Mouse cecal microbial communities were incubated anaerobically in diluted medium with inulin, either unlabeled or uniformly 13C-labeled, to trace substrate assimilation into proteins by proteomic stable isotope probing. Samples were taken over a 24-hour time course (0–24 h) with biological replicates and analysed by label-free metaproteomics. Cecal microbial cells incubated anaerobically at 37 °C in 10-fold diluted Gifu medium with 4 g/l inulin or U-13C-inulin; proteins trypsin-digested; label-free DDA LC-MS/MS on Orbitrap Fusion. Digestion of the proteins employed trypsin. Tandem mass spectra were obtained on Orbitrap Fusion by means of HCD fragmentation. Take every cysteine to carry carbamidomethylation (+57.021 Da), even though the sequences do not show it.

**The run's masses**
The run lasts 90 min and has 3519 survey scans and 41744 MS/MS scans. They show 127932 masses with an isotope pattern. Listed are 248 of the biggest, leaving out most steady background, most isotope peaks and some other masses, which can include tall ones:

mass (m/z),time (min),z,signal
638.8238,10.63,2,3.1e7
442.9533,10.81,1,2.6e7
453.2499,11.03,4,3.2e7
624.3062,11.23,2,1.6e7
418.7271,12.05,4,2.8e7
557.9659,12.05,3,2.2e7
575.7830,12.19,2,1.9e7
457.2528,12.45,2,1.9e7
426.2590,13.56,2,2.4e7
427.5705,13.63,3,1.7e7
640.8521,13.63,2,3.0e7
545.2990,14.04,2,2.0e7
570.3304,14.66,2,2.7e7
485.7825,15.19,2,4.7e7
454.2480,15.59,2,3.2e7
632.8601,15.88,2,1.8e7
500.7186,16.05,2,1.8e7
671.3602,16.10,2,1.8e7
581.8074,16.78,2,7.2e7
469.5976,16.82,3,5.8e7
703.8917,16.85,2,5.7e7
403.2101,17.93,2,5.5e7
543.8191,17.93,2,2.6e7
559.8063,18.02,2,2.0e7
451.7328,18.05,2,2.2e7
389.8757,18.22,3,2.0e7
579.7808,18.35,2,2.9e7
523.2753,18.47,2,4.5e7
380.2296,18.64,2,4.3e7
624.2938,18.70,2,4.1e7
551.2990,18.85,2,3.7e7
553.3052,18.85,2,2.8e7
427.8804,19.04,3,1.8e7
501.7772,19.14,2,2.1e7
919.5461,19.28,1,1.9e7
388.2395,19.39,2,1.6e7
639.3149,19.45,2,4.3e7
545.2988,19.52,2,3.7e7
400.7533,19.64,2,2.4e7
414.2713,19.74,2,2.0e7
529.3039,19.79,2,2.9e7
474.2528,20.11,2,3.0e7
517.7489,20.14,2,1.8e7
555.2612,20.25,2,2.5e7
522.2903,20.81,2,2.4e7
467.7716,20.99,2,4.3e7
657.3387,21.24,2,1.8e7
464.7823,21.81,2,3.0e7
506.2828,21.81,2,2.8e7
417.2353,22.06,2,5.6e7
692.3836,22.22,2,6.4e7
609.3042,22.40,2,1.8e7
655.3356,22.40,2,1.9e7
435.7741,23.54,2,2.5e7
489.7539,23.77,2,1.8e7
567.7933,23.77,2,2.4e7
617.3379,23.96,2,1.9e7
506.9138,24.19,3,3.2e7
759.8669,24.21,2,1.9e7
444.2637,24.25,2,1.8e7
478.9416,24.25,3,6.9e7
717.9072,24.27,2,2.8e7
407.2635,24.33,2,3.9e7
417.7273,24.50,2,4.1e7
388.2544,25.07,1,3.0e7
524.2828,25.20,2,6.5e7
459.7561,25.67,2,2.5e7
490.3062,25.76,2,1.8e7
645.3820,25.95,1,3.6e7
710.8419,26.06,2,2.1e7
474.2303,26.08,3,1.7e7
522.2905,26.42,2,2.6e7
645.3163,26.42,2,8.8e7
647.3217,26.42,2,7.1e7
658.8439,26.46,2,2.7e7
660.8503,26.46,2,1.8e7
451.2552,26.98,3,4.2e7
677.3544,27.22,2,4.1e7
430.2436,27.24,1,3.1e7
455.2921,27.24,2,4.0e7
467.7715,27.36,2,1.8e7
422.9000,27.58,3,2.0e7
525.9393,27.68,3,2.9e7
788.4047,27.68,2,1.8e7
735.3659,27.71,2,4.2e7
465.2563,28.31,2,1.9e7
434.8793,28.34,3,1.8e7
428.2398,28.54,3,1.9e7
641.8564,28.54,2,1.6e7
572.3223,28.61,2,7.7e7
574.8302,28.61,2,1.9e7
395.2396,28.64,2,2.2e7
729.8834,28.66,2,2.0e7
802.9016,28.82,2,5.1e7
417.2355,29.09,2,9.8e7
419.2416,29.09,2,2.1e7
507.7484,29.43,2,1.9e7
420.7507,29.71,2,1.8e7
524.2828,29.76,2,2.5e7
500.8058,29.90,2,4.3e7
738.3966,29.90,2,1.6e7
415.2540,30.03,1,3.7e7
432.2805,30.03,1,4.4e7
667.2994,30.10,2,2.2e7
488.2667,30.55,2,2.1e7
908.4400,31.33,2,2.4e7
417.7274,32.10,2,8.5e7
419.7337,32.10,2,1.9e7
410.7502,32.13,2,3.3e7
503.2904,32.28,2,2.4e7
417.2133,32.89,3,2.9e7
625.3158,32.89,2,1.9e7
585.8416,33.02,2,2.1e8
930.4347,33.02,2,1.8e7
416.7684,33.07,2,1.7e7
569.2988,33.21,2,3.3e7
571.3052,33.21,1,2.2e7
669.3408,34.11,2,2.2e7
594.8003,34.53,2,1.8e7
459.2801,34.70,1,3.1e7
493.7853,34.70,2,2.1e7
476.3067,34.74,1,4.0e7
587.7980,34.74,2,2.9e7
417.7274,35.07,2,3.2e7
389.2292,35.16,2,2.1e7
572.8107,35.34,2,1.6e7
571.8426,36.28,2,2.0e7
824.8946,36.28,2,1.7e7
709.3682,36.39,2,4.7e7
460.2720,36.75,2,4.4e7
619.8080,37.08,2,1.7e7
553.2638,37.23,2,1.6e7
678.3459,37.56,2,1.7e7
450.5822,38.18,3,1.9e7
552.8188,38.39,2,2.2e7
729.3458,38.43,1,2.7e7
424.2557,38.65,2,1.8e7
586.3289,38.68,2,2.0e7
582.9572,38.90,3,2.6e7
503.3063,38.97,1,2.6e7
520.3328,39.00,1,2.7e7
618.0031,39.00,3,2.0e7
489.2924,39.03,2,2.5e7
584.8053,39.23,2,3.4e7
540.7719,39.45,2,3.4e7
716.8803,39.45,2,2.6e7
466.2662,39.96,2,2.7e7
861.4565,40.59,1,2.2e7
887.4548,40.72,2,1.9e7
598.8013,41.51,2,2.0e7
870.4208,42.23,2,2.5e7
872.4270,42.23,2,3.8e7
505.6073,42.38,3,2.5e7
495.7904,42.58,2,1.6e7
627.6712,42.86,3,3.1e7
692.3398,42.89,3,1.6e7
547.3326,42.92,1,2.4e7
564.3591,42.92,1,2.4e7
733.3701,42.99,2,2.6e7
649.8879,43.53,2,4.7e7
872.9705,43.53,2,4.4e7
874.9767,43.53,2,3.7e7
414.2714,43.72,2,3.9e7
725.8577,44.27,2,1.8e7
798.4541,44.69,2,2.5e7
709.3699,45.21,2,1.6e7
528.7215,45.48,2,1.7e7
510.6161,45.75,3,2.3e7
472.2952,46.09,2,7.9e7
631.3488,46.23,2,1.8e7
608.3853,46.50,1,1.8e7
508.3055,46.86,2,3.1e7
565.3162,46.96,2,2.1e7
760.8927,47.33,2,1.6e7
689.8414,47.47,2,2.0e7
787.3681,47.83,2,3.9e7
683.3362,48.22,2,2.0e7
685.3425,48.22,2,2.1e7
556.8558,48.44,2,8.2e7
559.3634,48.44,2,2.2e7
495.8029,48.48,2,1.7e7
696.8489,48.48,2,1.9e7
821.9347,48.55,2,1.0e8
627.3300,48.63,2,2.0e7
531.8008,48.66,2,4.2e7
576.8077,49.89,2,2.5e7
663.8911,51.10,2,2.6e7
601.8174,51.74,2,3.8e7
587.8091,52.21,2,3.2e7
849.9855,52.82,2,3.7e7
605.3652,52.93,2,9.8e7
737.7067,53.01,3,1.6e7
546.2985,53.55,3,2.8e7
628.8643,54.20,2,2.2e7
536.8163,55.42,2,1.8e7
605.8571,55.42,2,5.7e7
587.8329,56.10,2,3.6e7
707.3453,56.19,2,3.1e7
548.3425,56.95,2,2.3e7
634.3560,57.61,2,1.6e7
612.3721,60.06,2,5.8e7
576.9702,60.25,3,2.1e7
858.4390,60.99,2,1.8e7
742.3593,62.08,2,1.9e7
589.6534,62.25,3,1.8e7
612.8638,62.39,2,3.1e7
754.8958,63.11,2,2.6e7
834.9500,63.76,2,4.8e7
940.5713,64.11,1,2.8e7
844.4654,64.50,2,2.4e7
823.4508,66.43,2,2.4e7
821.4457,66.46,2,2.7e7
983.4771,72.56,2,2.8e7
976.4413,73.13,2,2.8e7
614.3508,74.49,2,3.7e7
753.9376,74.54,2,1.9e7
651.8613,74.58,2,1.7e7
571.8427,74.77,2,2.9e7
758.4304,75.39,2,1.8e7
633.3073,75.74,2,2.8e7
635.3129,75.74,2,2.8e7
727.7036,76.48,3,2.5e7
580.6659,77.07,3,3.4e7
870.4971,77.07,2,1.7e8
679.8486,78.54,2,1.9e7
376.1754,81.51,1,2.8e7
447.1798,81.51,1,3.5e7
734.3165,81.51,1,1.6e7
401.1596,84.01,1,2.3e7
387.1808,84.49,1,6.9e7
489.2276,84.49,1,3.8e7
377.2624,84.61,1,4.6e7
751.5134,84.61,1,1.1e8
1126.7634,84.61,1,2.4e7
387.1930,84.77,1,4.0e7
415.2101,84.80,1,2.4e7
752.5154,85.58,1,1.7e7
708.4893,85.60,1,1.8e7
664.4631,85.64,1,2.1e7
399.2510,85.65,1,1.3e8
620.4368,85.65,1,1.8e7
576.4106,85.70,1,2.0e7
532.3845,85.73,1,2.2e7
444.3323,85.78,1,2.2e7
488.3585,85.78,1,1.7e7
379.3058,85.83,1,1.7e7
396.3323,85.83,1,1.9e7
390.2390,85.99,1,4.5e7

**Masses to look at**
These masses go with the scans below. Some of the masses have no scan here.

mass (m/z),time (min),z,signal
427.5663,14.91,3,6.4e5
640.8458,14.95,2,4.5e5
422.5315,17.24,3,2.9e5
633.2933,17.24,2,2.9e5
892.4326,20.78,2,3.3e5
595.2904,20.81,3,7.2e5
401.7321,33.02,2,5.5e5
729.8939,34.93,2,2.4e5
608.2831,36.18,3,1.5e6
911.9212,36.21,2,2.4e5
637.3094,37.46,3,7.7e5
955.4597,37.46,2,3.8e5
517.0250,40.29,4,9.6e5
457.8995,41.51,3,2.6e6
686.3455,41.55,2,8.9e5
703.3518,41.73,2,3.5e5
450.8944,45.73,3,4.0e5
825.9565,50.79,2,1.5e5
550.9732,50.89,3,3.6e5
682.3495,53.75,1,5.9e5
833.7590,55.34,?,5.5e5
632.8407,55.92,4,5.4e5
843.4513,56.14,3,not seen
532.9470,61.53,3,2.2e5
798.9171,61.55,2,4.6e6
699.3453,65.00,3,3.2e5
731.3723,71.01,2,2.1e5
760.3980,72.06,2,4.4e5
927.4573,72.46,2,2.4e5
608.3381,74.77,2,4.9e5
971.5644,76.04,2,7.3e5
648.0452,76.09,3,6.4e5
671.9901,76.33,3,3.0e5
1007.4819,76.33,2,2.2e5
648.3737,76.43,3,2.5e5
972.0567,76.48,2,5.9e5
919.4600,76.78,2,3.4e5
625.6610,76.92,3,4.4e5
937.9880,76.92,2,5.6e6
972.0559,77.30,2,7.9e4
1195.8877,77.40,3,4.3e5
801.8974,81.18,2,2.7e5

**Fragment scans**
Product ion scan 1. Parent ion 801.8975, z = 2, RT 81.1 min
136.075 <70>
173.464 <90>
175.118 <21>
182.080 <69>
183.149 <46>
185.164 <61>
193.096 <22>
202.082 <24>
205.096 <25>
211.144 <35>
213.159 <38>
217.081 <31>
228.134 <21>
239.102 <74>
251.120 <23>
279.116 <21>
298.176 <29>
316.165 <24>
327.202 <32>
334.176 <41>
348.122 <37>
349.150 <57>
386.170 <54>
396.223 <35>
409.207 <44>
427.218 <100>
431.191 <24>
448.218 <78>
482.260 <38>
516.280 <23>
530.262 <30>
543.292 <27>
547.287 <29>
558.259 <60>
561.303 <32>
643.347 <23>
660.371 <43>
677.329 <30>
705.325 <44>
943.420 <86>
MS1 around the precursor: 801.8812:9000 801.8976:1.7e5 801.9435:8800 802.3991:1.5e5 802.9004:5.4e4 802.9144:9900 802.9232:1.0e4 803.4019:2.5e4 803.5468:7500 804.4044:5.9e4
Annotated peaks: 182.08 (y(1)) | 239.10 (y(2)) | 386.17 (y(3)) | 943.42 (y(8)) | 213.16 (b(2)) | 327.20 (b(3)) | 561.30 (b(5)) | 660.37 (b(6)) | 396.22 (b(4)-H2O) | 543.29 (b(5)-H2O) | 643.35 (b(6)-NH3) | 185.16 (a(2)) | 298.18 (int PLS) | 316.17 (int SFV-H2O) | 334.18 (int SFV) | 348.12 (int SEM) | 349.15 (int NSF) | 427.22 (int PLSE) | 448.22 (int NSFV) | 558.26 (int PLSEM) | 705.33 (int PLSEMF) | 136.08 (imm. Y)
What it could be:
#1 VINSFVPLSEMFGY (confident)

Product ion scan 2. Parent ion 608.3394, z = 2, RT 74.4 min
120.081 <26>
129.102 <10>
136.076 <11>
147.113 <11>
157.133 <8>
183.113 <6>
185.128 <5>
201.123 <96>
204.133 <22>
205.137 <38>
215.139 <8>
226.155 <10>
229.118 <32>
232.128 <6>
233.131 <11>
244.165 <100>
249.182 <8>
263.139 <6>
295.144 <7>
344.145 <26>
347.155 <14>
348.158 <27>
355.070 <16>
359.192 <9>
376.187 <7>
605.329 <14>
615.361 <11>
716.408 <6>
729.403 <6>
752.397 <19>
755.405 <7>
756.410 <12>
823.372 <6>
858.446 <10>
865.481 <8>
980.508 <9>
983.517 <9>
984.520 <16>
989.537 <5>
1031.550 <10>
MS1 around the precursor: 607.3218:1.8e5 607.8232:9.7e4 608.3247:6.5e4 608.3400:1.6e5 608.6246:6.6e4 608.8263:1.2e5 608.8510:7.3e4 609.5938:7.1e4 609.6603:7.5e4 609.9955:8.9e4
Annotated peaks: no ion series assigned
What it could be: none found

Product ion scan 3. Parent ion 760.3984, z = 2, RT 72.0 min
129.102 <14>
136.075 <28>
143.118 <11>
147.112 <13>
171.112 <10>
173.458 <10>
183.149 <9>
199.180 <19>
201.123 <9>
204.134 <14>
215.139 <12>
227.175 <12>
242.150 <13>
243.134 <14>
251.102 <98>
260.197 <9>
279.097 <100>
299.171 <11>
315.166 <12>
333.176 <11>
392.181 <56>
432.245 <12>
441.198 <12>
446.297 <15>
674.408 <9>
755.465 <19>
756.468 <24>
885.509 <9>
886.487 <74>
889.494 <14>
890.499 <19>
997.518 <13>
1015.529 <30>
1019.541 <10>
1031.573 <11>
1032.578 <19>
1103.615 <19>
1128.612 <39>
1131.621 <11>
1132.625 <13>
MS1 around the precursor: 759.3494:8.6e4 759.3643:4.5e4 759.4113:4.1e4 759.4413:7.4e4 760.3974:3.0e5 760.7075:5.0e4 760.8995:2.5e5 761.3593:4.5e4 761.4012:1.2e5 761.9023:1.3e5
Annotated peaks: 147.11 (y(1)) | 260.20 (y(2)) | 446.30 (y(4)) | 674.41 (y(6)) | 886.49 (y(8)) | 1015.53 (y(9)) | 1128.61 (y(10)) | 279.10 (b(2)) | 392.18 (b(3)) | 129.10 (y(1)-H2O) | 997.52 (y(9)-H2O) | 251.10 (a(2)) | 199.18 (int II-CO) | 215.14 (int IE-CO) | 227.18 (int II) | 243.13 (int IE) | 441.20 (int PDID) | 136.08 (imm. Y)
What it could be:
#1 DYIIEPDIDSVLK (confident)

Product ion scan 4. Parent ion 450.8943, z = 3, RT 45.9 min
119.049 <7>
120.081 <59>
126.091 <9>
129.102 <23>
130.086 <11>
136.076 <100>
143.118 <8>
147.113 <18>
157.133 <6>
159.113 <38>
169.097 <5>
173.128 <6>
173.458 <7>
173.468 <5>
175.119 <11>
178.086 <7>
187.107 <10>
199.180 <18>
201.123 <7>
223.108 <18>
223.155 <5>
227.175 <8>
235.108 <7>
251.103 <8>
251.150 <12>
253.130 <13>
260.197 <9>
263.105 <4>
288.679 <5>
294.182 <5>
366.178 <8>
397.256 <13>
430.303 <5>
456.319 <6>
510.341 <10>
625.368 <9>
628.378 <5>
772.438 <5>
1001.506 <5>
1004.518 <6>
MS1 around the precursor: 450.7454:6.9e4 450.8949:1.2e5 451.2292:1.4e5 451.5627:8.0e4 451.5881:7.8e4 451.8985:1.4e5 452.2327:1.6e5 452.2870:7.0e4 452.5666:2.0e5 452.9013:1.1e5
Annotated peaks: 147.11 (y(1)) | 260.20 (y(2)) | 397.26 (y(3)) | 510.34 (y(4)) | 625.37 (y(5)) | 772.44 (y(6)) | 1001.51 (y(8)) | 251.10 (b(2)) | 129.10 (y(1)-H2O) | 130.09 (y(1)-NH3) | 223.11 (a(2)) | 159.11 (int SV-CO) | 169.10 (int SV-H2O) | 187.11 (int SV) | 223.16 (int LH-CO) | 235.11 (int DF-CO) | 251.15 (int LH) | 263.11 (int DF) | 366.18 (int DLH) | 120.08 (imm. F) | 136.08 (imm. Y)
What it could be:
#1 YSVNDFDLHIK (confident)

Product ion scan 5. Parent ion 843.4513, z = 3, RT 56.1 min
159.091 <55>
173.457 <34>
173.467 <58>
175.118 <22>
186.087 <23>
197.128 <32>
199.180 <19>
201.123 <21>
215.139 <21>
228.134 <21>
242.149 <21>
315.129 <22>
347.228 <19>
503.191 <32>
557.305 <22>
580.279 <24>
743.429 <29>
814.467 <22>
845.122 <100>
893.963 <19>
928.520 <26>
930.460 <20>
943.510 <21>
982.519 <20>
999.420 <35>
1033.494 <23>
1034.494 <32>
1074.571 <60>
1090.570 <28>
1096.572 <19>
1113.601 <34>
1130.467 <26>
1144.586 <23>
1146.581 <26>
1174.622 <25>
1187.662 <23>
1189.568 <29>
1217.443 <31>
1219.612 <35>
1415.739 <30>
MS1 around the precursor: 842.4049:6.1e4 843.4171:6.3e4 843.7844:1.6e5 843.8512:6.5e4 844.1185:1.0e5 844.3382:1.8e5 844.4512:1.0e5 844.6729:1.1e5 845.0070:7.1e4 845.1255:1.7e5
Annotated peaks: 347.23 (y(3)) | 743.43 (y(7)) | 814.47 (y(8)) | 943.51 (y(9)) | 1090.57 (y(10)) | 1219.61 (y(11)) | 1415.74 (y(13)) | 930.46 (y(17)²⁺) | 1113.60 (b(10)) | 557.31 (b(10)²⁺) | 1096.57 (b(10)-NH3)
What it could be:
#1 KLTLNVGYSHPVEFEAPEGITVK (fairly confident)

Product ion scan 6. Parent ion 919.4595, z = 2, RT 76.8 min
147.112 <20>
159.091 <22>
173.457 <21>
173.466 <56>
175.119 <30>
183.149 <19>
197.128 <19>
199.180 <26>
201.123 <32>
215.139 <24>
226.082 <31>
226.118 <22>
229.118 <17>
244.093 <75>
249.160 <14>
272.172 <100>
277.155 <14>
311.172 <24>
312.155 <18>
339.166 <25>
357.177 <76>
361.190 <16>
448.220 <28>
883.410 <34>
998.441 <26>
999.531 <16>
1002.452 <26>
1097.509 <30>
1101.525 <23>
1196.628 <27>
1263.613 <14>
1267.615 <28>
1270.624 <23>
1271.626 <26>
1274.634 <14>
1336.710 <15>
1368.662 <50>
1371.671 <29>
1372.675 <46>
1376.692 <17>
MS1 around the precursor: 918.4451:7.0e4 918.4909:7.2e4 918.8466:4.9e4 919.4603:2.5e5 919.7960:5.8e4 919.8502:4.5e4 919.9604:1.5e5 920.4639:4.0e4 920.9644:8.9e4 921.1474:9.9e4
Annotated peaks: 175.12 (y(1)) | 883.41 (y(8)) | 998.44 (y(9)) | 1097.51 (y(10)) | 1267.62 (y(12)) | 1368.66 (y(13)) | 244.09 (b(2)) | 357.18 (b(3)) | 226.08 (b(2)-H2O) | 339.17 (b(3)-H2O)
What it could be:
#1 ENLITGLVDAASYNMAR (tentative)
#2 ENLLTGLVDAASYNMAR (tentative)
Leucine and isoleucine cannot be told apart here.

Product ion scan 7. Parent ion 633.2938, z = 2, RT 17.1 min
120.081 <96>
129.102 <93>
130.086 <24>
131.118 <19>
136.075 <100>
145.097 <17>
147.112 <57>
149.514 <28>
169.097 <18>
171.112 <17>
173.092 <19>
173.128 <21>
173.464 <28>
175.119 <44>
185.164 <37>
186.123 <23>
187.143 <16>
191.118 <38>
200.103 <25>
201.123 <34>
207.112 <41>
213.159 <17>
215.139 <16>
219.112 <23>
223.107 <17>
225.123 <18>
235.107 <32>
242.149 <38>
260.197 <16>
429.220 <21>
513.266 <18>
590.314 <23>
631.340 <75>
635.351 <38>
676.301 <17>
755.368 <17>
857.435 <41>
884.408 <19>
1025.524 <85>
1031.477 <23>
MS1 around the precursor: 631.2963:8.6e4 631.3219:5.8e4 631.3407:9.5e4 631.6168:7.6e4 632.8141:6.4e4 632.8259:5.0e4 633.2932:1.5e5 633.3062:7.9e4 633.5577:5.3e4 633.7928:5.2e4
Annotated peaks: 147.11 (y(1)) | 755.37 (y(7)) | 884.41 (y(8)) | 1031.48 (y(9)) | 235.11 (b(2)) | 129.10 (y(1)-H2O) | 130.09 (y(1)-NH3) | 201.12 (y(2)-NH3) | 207.11 (a(2)) | 120.08 (imm. F) | 136.08 (imm. Y)
What it could be:
#1 YAFEEAEHAAK (fairly confident)

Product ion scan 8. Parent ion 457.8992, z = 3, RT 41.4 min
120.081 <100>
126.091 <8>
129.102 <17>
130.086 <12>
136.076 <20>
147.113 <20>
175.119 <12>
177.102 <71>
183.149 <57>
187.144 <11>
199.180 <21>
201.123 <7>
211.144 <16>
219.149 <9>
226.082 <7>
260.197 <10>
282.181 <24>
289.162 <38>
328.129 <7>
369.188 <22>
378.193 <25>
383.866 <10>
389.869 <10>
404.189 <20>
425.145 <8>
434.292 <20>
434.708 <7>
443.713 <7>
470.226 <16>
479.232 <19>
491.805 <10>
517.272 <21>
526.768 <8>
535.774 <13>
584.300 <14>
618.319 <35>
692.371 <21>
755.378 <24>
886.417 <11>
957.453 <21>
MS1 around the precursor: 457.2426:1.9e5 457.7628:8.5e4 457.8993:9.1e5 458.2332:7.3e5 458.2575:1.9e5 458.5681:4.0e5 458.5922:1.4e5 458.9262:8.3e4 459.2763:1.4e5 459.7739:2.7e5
Annotated peaks: 175.12 (y(1)) | 289.16 (y(3)) | 404.19 (y(4)) | 517.27 (y(5)) | 618.32 (y(6)) | 755.38 (y(7)) | 378.19 (y(7)²⁺) | 886.42 (y(8)) | 443.71 (y(8)²⁺) | 957.45 (y(9)) | 479.23 (y(9)²⁺) | 535.77 (y(10)²⁺) | 584.30 (y(11)²⁺) | 389.87 (y(11)³⁺) | 369.19 (y(7)-H2O²⁺) | 434.71 (y(8)-H2O²⁺) | 470.23 (y(9)-H2O²⁺) | 526.77 (y(10)-H2O²⁺) | 177.10 (a(2)) | 183.15 (int PI-CO) | 211.14 (int PI) | 282.18 (int PIA) | 120.08 (imm. F)
What it could be:
#1 GFPIAMHTLDGGR (confident)

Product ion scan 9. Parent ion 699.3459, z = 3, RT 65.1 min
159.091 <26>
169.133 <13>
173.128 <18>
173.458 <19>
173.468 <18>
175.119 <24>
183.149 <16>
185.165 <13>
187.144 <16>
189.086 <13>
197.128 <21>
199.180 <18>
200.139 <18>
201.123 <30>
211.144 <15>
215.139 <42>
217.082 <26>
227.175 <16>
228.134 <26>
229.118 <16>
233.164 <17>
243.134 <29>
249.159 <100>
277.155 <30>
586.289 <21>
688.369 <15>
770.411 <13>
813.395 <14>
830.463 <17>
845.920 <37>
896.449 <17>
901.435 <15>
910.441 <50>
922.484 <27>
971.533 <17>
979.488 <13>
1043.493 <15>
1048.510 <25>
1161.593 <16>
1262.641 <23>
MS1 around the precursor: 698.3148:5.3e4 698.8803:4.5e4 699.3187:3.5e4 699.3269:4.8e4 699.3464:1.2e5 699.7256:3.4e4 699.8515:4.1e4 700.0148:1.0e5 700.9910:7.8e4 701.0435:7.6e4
Annotated peaks: 175.12 (y(1)) | 1161.59 (y(9)) | 1262.64 (y(10)) | 688.37 (y(11)²⁺) | 845.92 (y(14)²⁺) | 910.44 (y(15)²⁺) | 277.16 (b(2)) | 1048.51 (b(9)) | 901.44 (y(15)-H2O²⁺) | 249.16 (a(2))
What it could be:
#1 YLEGEELTIDEIKDCIR (fairly confident)

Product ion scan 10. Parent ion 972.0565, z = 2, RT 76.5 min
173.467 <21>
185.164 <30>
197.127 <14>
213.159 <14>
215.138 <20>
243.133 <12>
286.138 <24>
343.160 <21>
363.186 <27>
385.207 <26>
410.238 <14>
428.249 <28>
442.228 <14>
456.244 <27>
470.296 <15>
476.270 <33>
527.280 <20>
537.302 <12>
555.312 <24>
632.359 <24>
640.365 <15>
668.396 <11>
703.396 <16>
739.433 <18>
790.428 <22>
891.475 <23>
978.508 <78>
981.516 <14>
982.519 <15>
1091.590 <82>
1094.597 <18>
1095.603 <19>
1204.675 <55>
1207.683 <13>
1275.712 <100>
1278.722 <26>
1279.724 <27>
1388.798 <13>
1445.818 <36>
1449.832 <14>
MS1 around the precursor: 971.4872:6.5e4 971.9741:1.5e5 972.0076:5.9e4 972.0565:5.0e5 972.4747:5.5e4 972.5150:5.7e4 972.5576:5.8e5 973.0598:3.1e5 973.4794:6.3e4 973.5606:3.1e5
Annotated peaks: 363.19 (y(3)) | 476.27 (y(4)) | 632.36 (y(6)) | 703.40 (y(7)) | 790.43 (y(8)) | 891.48 (y(9)) | 978.51 (y(10)) | 1091.59 (y(11)) | 1204.68 (y(12)) | 1275.71 (y(13)) | 1388.80 (y(14)) | 1445.82 (y(15)) | 213.16 (b(2)) | 385.21 (b(4)) | 555.31 (b(6)) | 668.40 (b(7)) | 739.43 (b(8)) | 537.30 (b(6)-H2O) | 1449.83 (b(16)-H2O) | 185.16 (a(2)) | 197.13 (int IT-H2O) | 215.14 (int IT) | 286.14 (int LN[Deamidated]G) | 343.16 (int N[Deamidated]GLG)
What it could be:
#1 VLN[Deamidated]GLGIAIISTSAGVITDK (confident)

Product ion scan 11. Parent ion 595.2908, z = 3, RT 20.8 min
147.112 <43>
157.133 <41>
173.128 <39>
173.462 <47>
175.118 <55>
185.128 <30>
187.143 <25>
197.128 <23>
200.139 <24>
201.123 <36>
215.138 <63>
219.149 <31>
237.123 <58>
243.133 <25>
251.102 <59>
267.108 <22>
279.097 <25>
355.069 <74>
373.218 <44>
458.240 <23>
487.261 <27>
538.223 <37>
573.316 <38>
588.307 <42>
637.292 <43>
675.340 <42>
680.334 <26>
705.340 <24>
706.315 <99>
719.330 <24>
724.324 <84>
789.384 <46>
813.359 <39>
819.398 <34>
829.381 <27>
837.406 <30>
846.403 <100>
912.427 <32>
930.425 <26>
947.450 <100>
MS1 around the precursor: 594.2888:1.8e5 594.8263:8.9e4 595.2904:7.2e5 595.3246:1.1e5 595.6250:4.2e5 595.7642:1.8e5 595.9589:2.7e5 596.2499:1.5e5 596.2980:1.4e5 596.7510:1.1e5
Annotated peaks: 175.12 (y(1)) | 373.22 (y(3)) | 487.26 (y(4)) | 588.31 (y(5)) | 675.34 (y(6)) | 789.38 (y(7)) | 846.40 (y(8)) | 947.45 (y(9)) | 267.11 (b(2)) | 538.22 (b(5)) | 637.29 (b(6)) | 724.32 (b(7)) | 837.41 (b(8)) | 829.38 (y(8)-NH3) | 930.43 (y(9)-NH3) | 819.40 (b(8)-H2O) | 173.13 (int SI-CO) | 187.14 (int IT-CO) | 197.13 (int IT-H2O) | 201.12 (int SI) | 215.14 (int IT)
What it could be:
#1 HEGVDVSITGNSTNPTR (confident)

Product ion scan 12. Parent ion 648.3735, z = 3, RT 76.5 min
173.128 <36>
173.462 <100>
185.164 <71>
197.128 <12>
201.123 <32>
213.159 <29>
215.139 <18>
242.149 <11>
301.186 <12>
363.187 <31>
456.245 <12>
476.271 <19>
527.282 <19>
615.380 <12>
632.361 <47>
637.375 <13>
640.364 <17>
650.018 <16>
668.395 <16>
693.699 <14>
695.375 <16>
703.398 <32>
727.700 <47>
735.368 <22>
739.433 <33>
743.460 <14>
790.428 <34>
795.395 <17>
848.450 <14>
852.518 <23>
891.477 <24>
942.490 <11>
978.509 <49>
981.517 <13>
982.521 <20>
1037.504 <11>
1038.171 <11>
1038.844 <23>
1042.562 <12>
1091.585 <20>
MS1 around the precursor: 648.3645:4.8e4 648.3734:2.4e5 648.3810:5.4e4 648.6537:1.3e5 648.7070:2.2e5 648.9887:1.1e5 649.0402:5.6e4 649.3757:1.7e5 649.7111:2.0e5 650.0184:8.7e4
The same neutral mass as scan 10, at another charge and at about the same time. The peaks in common include that scan's y(3), y(4), y(6), y(7), y(8), y(9), y(10) and y(11).
Annotated peaks: 363.19 (y(3)) | 476.27 (y(4)) | 632.36 (y(6)) | 703.40 (y(7)) | 790.43 (y(8)) | 891.48 (y(9)) | 978.51 (y(10)) | 1091.59 (y(11)) | 213.16 (b(2)) | 668.40 (b(7)) | 739.43 (b(8)) | 852.52 (b(9)) | 185.16 (a(2)) | 173.13 (int IS-CO) | 197.13 (int IT-H2O) | 201.12 (int IS) | 215.14 (int IT) | 242.15 (int GIA)
What it could be:
#1 VLN[Deamidated]GLGIAIISTSAGVITDK (fairly confident)

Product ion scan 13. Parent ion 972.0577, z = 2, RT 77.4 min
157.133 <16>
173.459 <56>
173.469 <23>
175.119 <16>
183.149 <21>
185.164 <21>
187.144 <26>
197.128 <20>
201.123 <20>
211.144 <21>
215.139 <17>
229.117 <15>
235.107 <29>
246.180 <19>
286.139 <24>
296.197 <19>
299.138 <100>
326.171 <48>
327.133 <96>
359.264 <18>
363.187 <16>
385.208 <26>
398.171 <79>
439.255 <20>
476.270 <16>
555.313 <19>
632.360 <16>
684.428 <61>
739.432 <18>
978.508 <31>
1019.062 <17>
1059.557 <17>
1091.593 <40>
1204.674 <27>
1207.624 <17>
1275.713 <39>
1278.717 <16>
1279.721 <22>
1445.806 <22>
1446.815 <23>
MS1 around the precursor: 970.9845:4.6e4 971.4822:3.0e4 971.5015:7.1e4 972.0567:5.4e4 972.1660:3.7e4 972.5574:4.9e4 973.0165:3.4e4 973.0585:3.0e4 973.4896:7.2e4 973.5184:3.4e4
Same neutral mass as scan 12, at another charge. The peaks in common include that scan's b(8), y(3), y(4), y(6), y(10) and y(11).
Annotated peaks: 363.19 (y(3)) | 476.27 (y(4)) | 632.36 (y(6)) | 978.51 (y(10)) | 1091.59 (y(11)) | 1204.67 (y(12)) | 1275.71 (y(13)) | 1445.81 (y(15)) | 385.21 (b(4)) | 555.31 (b(6)) | 739.43 (b(8)) | 185.16 (a(2)) | 286.14 (int LN[Deamidated]G) | 1446.82 (y(15) 13C)
What it could be:
#1 VLN[Deamidated]GLGIAIISTSAGVITDK (fairly confident)

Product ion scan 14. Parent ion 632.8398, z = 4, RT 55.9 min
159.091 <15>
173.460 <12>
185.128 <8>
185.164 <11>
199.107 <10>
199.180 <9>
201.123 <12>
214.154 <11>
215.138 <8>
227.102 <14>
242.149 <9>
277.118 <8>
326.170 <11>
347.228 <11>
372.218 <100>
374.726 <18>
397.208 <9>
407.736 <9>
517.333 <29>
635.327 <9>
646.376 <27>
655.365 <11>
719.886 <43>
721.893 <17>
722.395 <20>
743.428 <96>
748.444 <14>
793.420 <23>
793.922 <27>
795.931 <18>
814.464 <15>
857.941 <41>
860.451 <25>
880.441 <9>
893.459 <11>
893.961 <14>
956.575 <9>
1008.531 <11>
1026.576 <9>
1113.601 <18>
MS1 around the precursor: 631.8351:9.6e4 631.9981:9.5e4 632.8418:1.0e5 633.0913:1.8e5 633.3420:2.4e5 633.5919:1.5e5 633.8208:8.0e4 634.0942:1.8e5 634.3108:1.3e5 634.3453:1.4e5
The same neutral mass as scan 5, in a different charge state and at about the same time. The peaks in common include that scan's b(10), y(3), y(7) and y(8).
Annotated peaks: 347.23 (y(3)) | 517.33 (y(5)) | 646.38 (y(6)) | 743.43 (y(7)) | 372.22 (y(7)²⁺) | 814.46 (y(8)) | 407.74 (y(8)²⁺) | 1113.60 (b(10)) | 655.37 (b(12)²⁺) | 719.89 (b(13)²⁺) | 793.42 (b(14)²⁺) | 857.94 (b(15)²⁺) | 893.46 (b(16)²⁺) | 199.11 (int PE-CO) | 201.12 (int TV) | 215.14 (int LT) | 227.10 (int PE) | 277.12 (int EF) | 326.17 (int PVE) | 397.21 (int PEGI) | 793.92 (b(14)²⁺ 13C) | 893.96 (b(16)²⁺ 13C)
What it could be:
#1 KLTLNVGYSHPVEFEAPEGITVK (fairly confident)

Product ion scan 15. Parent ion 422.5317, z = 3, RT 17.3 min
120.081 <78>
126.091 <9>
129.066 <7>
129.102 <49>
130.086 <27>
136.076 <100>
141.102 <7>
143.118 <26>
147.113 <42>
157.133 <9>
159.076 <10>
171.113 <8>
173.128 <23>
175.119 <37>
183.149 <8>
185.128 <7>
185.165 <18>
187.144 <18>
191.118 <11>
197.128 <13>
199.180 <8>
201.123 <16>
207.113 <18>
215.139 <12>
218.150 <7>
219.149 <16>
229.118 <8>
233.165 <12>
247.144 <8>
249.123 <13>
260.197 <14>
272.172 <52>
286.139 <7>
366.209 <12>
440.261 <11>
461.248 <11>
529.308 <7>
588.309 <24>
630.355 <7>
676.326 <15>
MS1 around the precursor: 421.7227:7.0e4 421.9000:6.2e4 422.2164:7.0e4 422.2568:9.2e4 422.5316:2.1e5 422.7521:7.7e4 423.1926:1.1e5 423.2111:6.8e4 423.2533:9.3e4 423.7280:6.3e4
Annotated peaks: 147.11 (y(1)) | 218.15 (y(2)) | 129.10 (y(1)-H2O) | 130.09 (y(1)-NH3) | 201.12 (y(2)-NH3) | 207.11 (a(2)) | 120.08 (imm. F) | 136.08 (imm. Y)
What it could be:
#1 YAFEEAEHAAK (tentative)

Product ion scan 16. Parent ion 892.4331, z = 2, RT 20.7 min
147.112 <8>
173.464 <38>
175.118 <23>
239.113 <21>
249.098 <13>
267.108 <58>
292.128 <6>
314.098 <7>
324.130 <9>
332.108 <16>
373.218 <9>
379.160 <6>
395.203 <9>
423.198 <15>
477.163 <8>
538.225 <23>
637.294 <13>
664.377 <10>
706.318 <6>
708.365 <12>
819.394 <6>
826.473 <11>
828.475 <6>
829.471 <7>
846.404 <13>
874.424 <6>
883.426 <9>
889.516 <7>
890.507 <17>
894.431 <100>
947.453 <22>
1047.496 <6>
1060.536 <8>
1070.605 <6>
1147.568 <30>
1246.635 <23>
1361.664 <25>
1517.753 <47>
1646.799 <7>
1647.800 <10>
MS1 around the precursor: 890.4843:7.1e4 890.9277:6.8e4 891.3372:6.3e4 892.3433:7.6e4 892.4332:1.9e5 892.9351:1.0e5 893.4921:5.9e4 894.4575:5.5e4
Same neutral mass as scan 11, at another charge and at about the same time. Recurring here: scan 11's b(2), b(5), b(6), y(1), y(3), y(8) and y(9).
Annotated peaks: 175.12 (y(1)) | 373.22 (y(3)) | 846.40 (y(8)) | 947.45 (y(9)) | 1060.54 (y(10)) | 1147.57 (y(11)) | 1246.64 (y(12)) | 1361.66 (y(13)) | 1517.75 (y(15)) | 1646.80 (y(16)) | 267.11 (b(2)) | 324.13 (b(3)) | 423.20 (b(4)) | 538.23 (b(5)) | 637.29 (b(6)) | 249.10 (b(2)-H2O) | 819.39 (b(8)-H2O) | 239.11 (a(2)) | 395.20 (a(4)) | 883.43 (prec-H2O²⁺) | 1647.80 (y(16) 13C)
What it could be:
#1 HEGVDVSITGNSTNPTR (confident)

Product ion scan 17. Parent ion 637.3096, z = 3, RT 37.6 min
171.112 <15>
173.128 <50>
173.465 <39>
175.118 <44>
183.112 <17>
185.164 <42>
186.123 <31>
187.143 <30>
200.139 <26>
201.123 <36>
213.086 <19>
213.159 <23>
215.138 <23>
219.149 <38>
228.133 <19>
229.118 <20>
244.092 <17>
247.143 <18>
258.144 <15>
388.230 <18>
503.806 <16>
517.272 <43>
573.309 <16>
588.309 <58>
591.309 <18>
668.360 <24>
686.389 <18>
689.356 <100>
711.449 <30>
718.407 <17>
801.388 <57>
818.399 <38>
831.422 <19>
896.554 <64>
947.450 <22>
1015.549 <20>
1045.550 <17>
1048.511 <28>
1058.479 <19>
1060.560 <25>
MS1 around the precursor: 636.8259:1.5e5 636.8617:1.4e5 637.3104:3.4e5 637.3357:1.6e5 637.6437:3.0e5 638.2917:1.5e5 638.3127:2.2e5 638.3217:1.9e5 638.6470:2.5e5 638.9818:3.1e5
Annotated peaks: 175.12 (y(1)) | 388.23 (y(3)) | 517.27 (y(4)) | 588.31 (y(5)) | 689.36 (y(6)) | 818.40 (y(7)) | 947.45 (y(8)) | 213.09 (b(2)-H2O) | 668.36 (b(6)-H2O) | 831.42 (b(7)-H2O)
What it could be:
#1 ETVKDLYNEETAENVR (fairly confident)

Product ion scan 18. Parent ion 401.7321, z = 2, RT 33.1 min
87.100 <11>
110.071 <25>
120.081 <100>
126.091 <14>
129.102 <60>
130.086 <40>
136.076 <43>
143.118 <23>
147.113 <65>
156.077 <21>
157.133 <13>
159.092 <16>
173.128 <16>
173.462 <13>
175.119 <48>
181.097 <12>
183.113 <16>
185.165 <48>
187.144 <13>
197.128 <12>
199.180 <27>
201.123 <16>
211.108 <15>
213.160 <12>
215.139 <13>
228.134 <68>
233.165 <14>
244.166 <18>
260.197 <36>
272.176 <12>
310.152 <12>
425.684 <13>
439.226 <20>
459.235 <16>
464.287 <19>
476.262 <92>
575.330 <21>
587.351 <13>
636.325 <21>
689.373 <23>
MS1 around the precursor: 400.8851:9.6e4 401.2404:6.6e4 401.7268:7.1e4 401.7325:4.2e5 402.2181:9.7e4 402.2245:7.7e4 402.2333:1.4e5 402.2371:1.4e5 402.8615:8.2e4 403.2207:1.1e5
Annotated peaks: 175.12 (y(1)) | 476.26 (y(4)) | 575.33 (y(5)) | 689.37 (y(6)) | 228.13 (b(2)) | 459.24 (y(4)-NH3) | 211.11 (b(2)-NH3) | 120.08 (imm. F)
What it could be:
#1 LNVPGFR (fairly confident)

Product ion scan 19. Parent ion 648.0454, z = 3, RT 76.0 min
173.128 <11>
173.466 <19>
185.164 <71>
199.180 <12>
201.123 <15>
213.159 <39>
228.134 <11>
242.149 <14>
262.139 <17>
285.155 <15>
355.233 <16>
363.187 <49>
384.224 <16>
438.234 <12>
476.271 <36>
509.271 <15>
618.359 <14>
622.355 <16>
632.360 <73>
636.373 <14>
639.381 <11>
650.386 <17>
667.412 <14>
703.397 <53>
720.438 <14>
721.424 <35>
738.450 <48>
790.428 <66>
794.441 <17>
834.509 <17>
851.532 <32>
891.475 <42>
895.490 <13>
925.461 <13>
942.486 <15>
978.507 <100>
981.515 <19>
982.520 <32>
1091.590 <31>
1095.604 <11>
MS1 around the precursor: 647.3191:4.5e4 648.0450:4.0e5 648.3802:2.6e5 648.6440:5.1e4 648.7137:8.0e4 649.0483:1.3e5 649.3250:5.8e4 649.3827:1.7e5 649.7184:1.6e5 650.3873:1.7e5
Against scan 10, this peptide measures about 0.98 Da lighter. Recurring here: that scan's y(3), y(4), y(6), y(7), y(8), y(9), y(10) and y(11). Moved by the same mass: that scan's b(4) to 384.22, b(7) to 667.41, b(8) to 738.45.
Annotated peaks: 262.14 (y(2)) | 363.19 (y(3)) | 476.27 (y(4)) | 632.36 (y(6)) | 703.40 (y(7)) | 790.43 (y(8)) | 891.48 (y(9)) | 978.51 (y(10)) | 1091.59 (y(11)) | 213.16 (b(2)) | 384.22 (b(4)) | 667.41 (b(7)) | 738.45 (b(8)) | 851.53 (b(9)) | 650.39 (b(7)-NH3) | 720.44 (b(8)-H2O) | 721.42 (b(8)-NH3) | 834.51 (b(9)-NH3) | 185.16 (a(2)) | 173.13 (int IS-CO) | 201.12 (int IS) | 228.13 (int LN) | 242.15 (int GIA) | 285.16 (int LNG) | 355.23 (int LGIA)
What it could be:
#1 VLNGLGIAIISTSAGVITDK (confident)

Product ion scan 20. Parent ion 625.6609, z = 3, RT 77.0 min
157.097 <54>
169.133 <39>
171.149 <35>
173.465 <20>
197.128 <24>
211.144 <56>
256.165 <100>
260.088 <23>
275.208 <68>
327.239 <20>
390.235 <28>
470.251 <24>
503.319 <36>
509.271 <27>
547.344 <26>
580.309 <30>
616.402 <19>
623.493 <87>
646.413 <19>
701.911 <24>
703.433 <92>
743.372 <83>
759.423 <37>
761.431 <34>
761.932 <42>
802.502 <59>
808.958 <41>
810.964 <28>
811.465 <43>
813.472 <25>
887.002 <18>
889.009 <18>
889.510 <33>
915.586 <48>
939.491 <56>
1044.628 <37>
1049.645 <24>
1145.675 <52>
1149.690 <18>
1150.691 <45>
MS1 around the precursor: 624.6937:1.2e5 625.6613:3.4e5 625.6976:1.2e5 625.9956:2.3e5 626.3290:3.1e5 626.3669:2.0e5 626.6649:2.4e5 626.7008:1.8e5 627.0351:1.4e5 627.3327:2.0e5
Annotated peaks: 509.27 (y(5)) | 580.31 (y(6)) | 743.37 (y(7)) | 939.49 (y(9)) | 470.25 (y(9)²⁺)
What it could be:
#1 ATLNLEFFPVYAGSAFK (fairly confident)

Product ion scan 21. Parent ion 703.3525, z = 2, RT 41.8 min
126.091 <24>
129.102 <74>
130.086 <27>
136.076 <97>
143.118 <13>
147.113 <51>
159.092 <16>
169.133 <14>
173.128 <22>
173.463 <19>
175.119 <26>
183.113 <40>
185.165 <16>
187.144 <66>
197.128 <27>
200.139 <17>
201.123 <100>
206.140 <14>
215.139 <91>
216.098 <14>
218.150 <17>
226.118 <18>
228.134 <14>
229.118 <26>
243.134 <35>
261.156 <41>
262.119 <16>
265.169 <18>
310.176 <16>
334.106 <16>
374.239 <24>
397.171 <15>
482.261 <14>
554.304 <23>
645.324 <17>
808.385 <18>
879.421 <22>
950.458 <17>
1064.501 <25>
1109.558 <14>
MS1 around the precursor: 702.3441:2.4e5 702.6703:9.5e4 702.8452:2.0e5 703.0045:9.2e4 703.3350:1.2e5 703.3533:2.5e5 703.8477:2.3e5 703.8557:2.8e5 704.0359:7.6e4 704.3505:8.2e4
Annotated peaks: 147.11 (y(1)) | 310.18 (y(2)) | 482.26 (y(4)) | 645.32 (y(5)) | 808.39 (y(6)) | 879.42 (y(7)) | 950.46 (y(8)) | 1064.50 (y(9)) | 243.13 (b(2)) | 129.10 (y(1)-H2O) | 130.09 (y(1)-NH3) | 215.14 (a(2)) | 136.08 (imm. Y)
What it could be:
#1 ELVNAAYYTAYK (confident)

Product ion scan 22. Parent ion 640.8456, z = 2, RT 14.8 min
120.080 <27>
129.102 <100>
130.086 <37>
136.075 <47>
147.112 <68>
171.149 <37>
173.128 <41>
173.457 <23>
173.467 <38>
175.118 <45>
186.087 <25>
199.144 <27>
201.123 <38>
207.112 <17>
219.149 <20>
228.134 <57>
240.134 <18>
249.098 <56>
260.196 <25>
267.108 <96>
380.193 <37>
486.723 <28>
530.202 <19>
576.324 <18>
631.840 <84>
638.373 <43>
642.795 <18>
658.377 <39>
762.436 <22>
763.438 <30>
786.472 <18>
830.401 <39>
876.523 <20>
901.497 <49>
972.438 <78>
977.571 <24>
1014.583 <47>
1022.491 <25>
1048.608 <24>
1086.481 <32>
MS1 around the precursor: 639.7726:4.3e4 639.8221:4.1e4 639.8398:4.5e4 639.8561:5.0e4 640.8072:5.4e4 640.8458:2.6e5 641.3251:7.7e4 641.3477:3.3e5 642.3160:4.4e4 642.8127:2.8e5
Annotated peaks: 147.11 (y(1)) | 260.20 (y(2)) | 658.38 (y(6)) | 786.47 (y(7)) | 901.50 (y(8)) | 1014.58 (y(9)) | 576.32 (y(10)²⁺) | 267.11 (b(2)) | 380.19 (b(3)) | 129.10 (y(1)-H2O) | 130.09 (y(1)-NH3) | 249.10 (b(2)-H2O) | 631.84 (prec-H2O²⁺)
What it could be:
#1 EHIDKPSDVLK (confident)

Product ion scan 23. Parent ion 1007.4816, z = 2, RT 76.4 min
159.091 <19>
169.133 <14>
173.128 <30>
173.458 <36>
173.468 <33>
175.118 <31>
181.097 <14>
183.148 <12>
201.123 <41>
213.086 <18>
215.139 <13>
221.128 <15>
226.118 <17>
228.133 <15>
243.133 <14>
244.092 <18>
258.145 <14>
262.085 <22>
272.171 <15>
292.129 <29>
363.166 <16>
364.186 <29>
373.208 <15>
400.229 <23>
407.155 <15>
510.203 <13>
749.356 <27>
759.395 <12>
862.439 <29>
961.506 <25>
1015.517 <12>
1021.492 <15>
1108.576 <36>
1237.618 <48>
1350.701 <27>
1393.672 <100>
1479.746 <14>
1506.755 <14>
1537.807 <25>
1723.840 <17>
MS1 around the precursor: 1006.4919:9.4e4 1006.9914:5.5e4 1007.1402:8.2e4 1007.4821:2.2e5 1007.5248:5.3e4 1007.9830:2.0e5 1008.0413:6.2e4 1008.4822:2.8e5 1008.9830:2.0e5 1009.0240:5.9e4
Annotated peaks: 175.12 (y(1)) | 272.17 (y(2)) | 749.36 (y(6)) | 862.44 (y(7)) | 961.51 (y(8)) | 1108.58 (y(9)) | 1237.62 (y(10)) | 1350.70 (y(11)) | 1479.75 (y(12)) | 292.13 (b(2)) | 407.16 (b(3))
What it could be:
#1 YQDQEIEFVISEFNPR (confident)

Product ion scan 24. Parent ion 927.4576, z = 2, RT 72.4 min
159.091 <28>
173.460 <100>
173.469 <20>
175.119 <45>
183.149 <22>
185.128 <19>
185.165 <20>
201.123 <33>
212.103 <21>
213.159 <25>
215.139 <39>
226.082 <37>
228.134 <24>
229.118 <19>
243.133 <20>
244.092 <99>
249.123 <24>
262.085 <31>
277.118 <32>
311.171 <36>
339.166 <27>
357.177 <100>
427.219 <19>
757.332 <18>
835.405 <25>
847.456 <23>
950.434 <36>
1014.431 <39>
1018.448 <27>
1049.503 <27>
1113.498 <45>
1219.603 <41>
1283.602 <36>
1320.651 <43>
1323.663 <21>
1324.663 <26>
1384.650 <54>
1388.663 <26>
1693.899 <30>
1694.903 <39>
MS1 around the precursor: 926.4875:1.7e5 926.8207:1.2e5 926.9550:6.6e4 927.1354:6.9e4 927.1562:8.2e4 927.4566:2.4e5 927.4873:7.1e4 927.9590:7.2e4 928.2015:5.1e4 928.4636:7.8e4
Annotated peaks: 175.12 (y(1)) | 757.33 (y(6)) | 1014.43 (y(9)) | 1113.50 (y(10)) | 1283.60 (y(12)) | 1384.65 (y(13)) | 244.09 (b(2)) | 357.18 (b(3)) | 835.41 (y(8)-CH4SO) | 950.43 (y(9)-CH4SO) | 1049.50 (y(10)-CH4SO) | 1219.60 (y(12)-CH4SO) | 1320.65 (y(13)-CH4SO) | 226.08 (b(2)-H2O) | 339.17 (b(3)-H2O)
What it could be:
#1 ENLITGLVDAASYNM[Oxidation]AR (tentative)
#2 ENLLTGLVDAASYNM[Oxidation]AR (tentative)
Leucine and isoleucine cannot be told apart here.

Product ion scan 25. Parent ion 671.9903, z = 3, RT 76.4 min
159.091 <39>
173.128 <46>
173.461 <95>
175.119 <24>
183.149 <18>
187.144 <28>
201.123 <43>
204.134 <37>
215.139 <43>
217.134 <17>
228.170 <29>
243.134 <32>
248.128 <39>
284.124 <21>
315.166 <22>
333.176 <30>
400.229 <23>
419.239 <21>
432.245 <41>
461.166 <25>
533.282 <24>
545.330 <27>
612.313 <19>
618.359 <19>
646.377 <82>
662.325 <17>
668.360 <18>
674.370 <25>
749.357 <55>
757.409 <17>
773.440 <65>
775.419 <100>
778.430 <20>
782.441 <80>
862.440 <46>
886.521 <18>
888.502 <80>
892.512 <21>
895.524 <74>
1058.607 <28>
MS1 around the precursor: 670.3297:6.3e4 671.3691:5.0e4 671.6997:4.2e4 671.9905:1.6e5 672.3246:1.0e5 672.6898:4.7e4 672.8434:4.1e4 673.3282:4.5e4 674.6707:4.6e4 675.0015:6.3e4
Same neutral mass as scan 23, in a different charge state and at about the same time. Shared peaks include that scan's y(1), y(6) and y(7).
Annotated peaks: 175.12 (y(1)) | 533.28 (y(4)) | 662.33 (y(5)) | 749.36 (y(6)) | 862.44 (y(7))
What it could be:
#1 YQDQEIEFVISEFNPR (fairly confident)

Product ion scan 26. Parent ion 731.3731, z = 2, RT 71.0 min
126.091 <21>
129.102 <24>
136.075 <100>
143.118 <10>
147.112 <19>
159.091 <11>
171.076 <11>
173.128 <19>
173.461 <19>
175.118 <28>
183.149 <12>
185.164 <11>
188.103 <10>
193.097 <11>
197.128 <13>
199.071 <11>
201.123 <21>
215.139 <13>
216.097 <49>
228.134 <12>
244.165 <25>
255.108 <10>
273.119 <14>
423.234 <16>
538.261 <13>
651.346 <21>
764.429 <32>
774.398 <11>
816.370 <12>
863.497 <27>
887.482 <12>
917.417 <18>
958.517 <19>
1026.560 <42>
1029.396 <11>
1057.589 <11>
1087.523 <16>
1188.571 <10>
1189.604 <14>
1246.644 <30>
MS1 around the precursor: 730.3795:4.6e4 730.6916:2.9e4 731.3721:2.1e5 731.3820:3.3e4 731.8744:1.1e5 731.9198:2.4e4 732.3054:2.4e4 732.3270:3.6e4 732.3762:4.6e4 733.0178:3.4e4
Annotated peaks: 175.12 (y(1)) | 423.23 (y(3)) | 538.26 (y(4)) | 651.35 (y(5)) | 764.43 (y(6)) | 863.50 (y(7)) | 1026.56 (y(8)) | 1246.64 (y(10)) | 216.10 (b(2)) | 273.12 (b(3)) | 199.07 (b(2)-NH3) | 255.11 (b(3)-H2O) | 188.10 (a(2)) | 136.08 (imm. Y)
What it could be:
#1 NTGYYVLLDTFR (confident)

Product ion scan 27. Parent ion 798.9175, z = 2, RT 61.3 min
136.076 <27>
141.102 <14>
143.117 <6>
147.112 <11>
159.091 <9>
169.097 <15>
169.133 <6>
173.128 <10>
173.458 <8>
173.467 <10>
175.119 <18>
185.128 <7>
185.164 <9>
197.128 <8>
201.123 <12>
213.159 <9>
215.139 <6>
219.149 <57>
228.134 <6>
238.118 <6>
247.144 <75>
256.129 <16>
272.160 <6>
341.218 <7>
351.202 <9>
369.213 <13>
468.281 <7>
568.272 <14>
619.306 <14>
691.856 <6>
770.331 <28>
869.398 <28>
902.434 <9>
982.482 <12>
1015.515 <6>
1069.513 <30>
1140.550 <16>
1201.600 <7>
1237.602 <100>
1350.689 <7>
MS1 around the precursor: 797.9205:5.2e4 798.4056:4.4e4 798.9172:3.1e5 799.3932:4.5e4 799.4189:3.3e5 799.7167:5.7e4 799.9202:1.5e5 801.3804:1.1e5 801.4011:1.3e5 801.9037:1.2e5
Annotated peaks: 175.12 (y(1)) | 568.27 (y(4)) | 770.33 (y(6)) | 869.40 (y(7)) | 982.48 (y(8)) | 1069.51 (y(9)) | 1140.55 (y(10)) | 1237.60 (y(11)) | 619.31 (y(11)²⁺) | 1350.69 (y(12)) | 247.14 (b(2)) | 219.15 (a(2)) | 141.10 (int PA-CO) | 169.10 (int PA) | 173.13 (int SL-CO) | 185.16 (int LV-CO) | 201.12 (int SL) | 213.16 (int LV) | 238.12 (int PAS-H2O) | 256.13 (int PAS) | 272.16 (int ASL) | 369.21 (int IPAS) | 468.28 (int PASLV) | 136.08 (imm. Y)
What it could be:
#1 VFIPASLVSDTYER (confident)

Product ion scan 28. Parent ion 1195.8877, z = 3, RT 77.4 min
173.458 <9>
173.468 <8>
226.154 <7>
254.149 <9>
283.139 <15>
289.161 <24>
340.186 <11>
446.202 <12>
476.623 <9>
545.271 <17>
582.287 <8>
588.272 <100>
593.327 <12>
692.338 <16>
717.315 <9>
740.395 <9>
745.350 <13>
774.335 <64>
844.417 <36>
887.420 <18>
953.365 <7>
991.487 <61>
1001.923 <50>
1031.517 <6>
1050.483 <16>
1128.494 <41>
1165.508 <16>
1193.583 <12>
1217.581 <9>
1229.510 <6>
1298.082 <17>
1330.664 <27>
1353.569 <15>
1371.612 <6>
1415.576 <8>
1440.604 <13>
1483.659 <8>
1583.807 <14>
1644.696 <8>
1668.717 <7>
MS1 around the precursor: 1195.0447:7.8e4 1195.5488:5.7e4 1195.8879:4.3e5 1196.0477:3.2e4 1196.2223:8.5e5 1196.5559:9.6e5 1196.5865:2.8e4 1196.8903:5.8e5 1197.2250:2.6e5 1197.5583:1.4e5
Annotated peaks: 1353.57 (y(24)²⁺) | 1050.48 (b(9)) | 1371.61 (b(12))
What it could be:
#1 MLEFETKGNGTYLFGM[Oxidation]EESYGCLTGTYARDK selected as M+1 (tentative)

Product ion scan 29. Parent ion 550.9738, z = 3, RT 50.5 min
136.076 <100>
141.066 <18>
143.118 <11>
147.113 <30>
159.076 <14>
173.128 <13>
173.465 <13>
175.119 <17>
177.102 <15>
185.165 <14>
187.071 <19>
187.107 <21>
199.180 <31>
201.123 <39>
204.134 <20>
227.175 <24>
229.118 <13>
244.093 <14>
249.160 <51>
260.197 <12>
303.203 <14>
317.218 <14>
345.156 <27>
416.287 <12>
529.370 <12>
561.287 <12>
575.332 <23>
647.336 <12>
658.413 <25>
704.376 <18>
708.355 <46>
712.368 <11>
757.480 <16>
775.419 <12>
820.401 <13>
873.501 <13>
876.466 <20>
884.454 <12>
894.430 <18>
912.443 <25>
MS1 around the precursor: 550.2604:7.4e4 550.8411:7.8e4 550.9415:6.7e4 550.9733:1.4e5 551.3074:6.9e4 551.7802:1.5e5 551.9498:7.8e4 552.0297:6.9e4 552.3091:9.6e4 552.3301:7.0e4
Annotated peaks: 147.11 (y(1)) | 260.20 (y(2)) | 317.22 (y(3)) | 416.29 (y(4)) | 529.37 (y(5)) | 658.41 (y(6)) | 757.48 (y(7)) | 159.08 (b(2)) | 894.43 (b(8)) | 141.07 (b(2)-H2O)
What it could be:
#1 GTLHINEEVEIVGIK (confident)
Further peaks fit a co-eluting peptide: ADGFFDELGK, charge 2, m/z 549.76; its peaks: 187.07 (b(2)) | 204.13 (y(2)) | 244.09 (b(3)) | 561.29 (y(5)) | 708.36 (y(6)) | 912.44 (y(8))

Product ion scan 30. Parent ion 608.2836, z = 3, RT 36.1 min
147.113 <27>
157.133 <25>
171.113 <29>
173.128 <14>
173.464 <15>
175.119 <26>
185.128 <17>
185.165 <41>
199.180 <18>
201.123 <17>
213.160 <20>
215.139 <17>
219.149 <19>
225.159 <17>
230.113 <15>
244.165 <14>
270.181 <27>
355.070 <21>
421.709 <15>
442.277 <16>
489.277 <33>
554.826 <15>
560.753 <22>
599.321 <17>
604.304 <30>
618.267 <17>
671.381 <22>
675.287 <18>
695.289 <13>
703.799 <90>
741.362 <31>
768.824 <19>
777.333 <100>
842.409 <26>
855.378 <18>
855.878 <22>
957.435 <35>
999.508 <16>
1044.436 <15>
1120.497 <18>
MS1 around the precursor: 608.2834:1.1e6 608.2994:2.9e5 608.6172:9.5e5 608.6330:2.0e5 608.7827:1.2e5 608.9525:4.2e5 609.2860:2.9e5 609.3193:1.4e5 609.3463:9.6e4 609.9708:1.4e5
Annotated peaks: 175.12 (y(1)) | 489.28 (y(5)) | 604.30 (y(6)) | 741.36 (y(7)) | 842.41 (y(8)) | 421.71 (y(8)²⁺) | 957.44 (y(9)) | 1120.50 (y(10)) | 560.75 (y(10)²⁺) | 618.27 (y(11)²⁺) | 675.29 (y(12)²⁺) | 703.80 (y(13)²⁺) | 777.33 (y(14)²⁺) | 855.38 (y(16)²⁺) | 171.11 (b(2)) | 270.18 (b(3)) | 695.29 (y(13)-NH3²⁺) | 768.82 (y(14)-NH3²⁺) | 855.88 (y(16)²⁺ 13C)
What it could be:
#1 LGVFGNDYDTHDGTGVR (confident)

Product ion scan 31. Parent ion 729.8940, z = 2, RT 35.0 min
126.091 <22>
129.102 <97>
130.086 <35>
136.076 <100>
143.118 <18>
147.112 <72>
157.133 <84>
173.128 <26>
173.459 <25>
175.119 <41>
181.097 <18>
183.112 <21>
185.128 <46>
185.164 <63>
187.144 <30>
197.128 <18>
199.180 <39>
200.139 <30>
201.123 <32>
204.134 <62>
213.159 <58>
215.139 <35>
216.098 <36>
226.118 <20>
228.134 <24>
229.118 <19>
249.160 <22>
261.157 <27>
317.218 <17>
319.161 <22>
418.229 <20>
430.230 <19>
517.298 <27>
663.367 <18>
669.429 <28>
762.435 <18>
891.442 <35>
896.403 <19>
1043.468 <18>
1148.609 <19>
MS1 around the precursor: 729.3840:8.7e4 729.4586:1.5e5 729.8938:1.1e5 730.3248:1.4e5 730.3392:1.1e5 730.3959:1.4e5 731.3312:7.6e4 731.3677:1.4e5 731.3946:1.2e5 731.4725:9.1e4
Annotated peaks: 147.11 (y(1)) | 891.44 (y(8)) | 129.10 (y(1)-H2O) | 130.09 (y(1)-NH3) | 199.18 (a(2))
What it could be:
#1 LLNGGIGTTEENLK (tentative)

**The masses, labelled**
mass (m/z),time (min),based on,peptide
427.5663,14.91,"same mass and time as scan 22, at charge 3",EHIDKPSDVLK
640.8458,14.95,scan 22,EHIDKPSDVLK
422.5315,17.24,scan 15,YAFEEAEHAAK (uncertain)
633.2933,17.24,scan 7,YAFEEAEHAAK
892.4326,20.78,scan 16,HEGVDVSITGNSTNPTR
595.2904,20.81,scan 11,HEGVDVSITGNSTNPTR
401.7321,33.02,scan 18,LNVPGFR
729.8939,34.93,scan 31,LLNGGIGTTEENLK (uncertain)
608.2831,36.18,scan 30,LGVFGNDYDTHDGTGVR
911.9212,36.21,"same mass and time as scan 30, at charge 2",LGVFGNDYDTHDGTGVR
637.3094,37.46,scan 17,ETVKDLYNEETAENVR
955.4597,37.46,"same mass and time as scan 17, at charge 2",ETVKDLYNEETAENVR
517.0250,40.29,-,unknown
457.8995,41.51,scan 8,GFPIAMHTLDGGR
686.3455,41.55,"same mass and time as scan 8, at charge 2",GFPIAMHTLDGGR
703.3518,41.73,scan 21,ELVNAAYYTAYK
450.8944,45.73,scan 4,YSVNDFDLHIK
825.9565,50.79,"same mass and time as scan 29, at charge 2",GTLHINEEVEIVGIK
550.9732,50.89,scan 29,GTLHINEEVEIVGIK
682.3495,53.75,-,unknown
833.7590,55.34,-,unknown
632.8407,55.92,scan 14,KLTLNVGYSHPVEFEAPEGITVK
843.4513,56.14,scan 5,KLTLNVGYSHPVEFEAPEGITVK
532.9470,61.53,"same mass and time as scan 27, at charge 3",VFIPASLVSDTYER
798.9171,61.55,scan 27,VFIPASLVSDTYER
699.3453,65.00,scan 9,YLEGEELTIDEIKDCIR
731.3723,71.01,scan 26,NTGYYVLLDTFR
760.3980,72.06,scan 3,DYIIEPDIDSVLK
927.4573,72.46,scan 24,ENLITGLVDAASYNM[Oxidation]AR (I or L uncertain)
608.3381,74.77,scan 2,unknown
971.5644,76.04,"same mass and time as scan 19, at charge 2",VLNGLGIAIISTSAGVITDK
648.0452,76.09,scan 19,VLNGLGIAIISTSAGVITDK
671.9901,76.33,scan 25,YQDQEIEFVISEFNPR
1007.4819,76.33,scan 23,YQDQEIEFVISEFNPR
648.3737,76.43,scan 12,VLN[Deamidated]GLGIAIISTSAGVITDK
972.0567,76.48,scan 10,VLN[Deamidated]GLGIAIISTSAGVITDK
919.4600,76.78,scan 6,ENLITGLVDAASYNMAR (I or L uncertain)
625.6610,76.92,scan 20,ATLNLEFFPVYAGSAFK
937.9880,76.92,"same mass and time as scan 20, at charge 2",ATLNLEFFPVYAGSAFK
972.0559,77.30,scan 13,VLN[Deamidated]GLGIAIISTSAGVITDK
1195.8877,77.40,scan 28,MLEFETKGNGTYLFGM[Oxidation]EESYGCLTGTYARDK selected as M+1 (only a guess)
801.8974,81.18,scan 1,VINSFVPLSEMFGY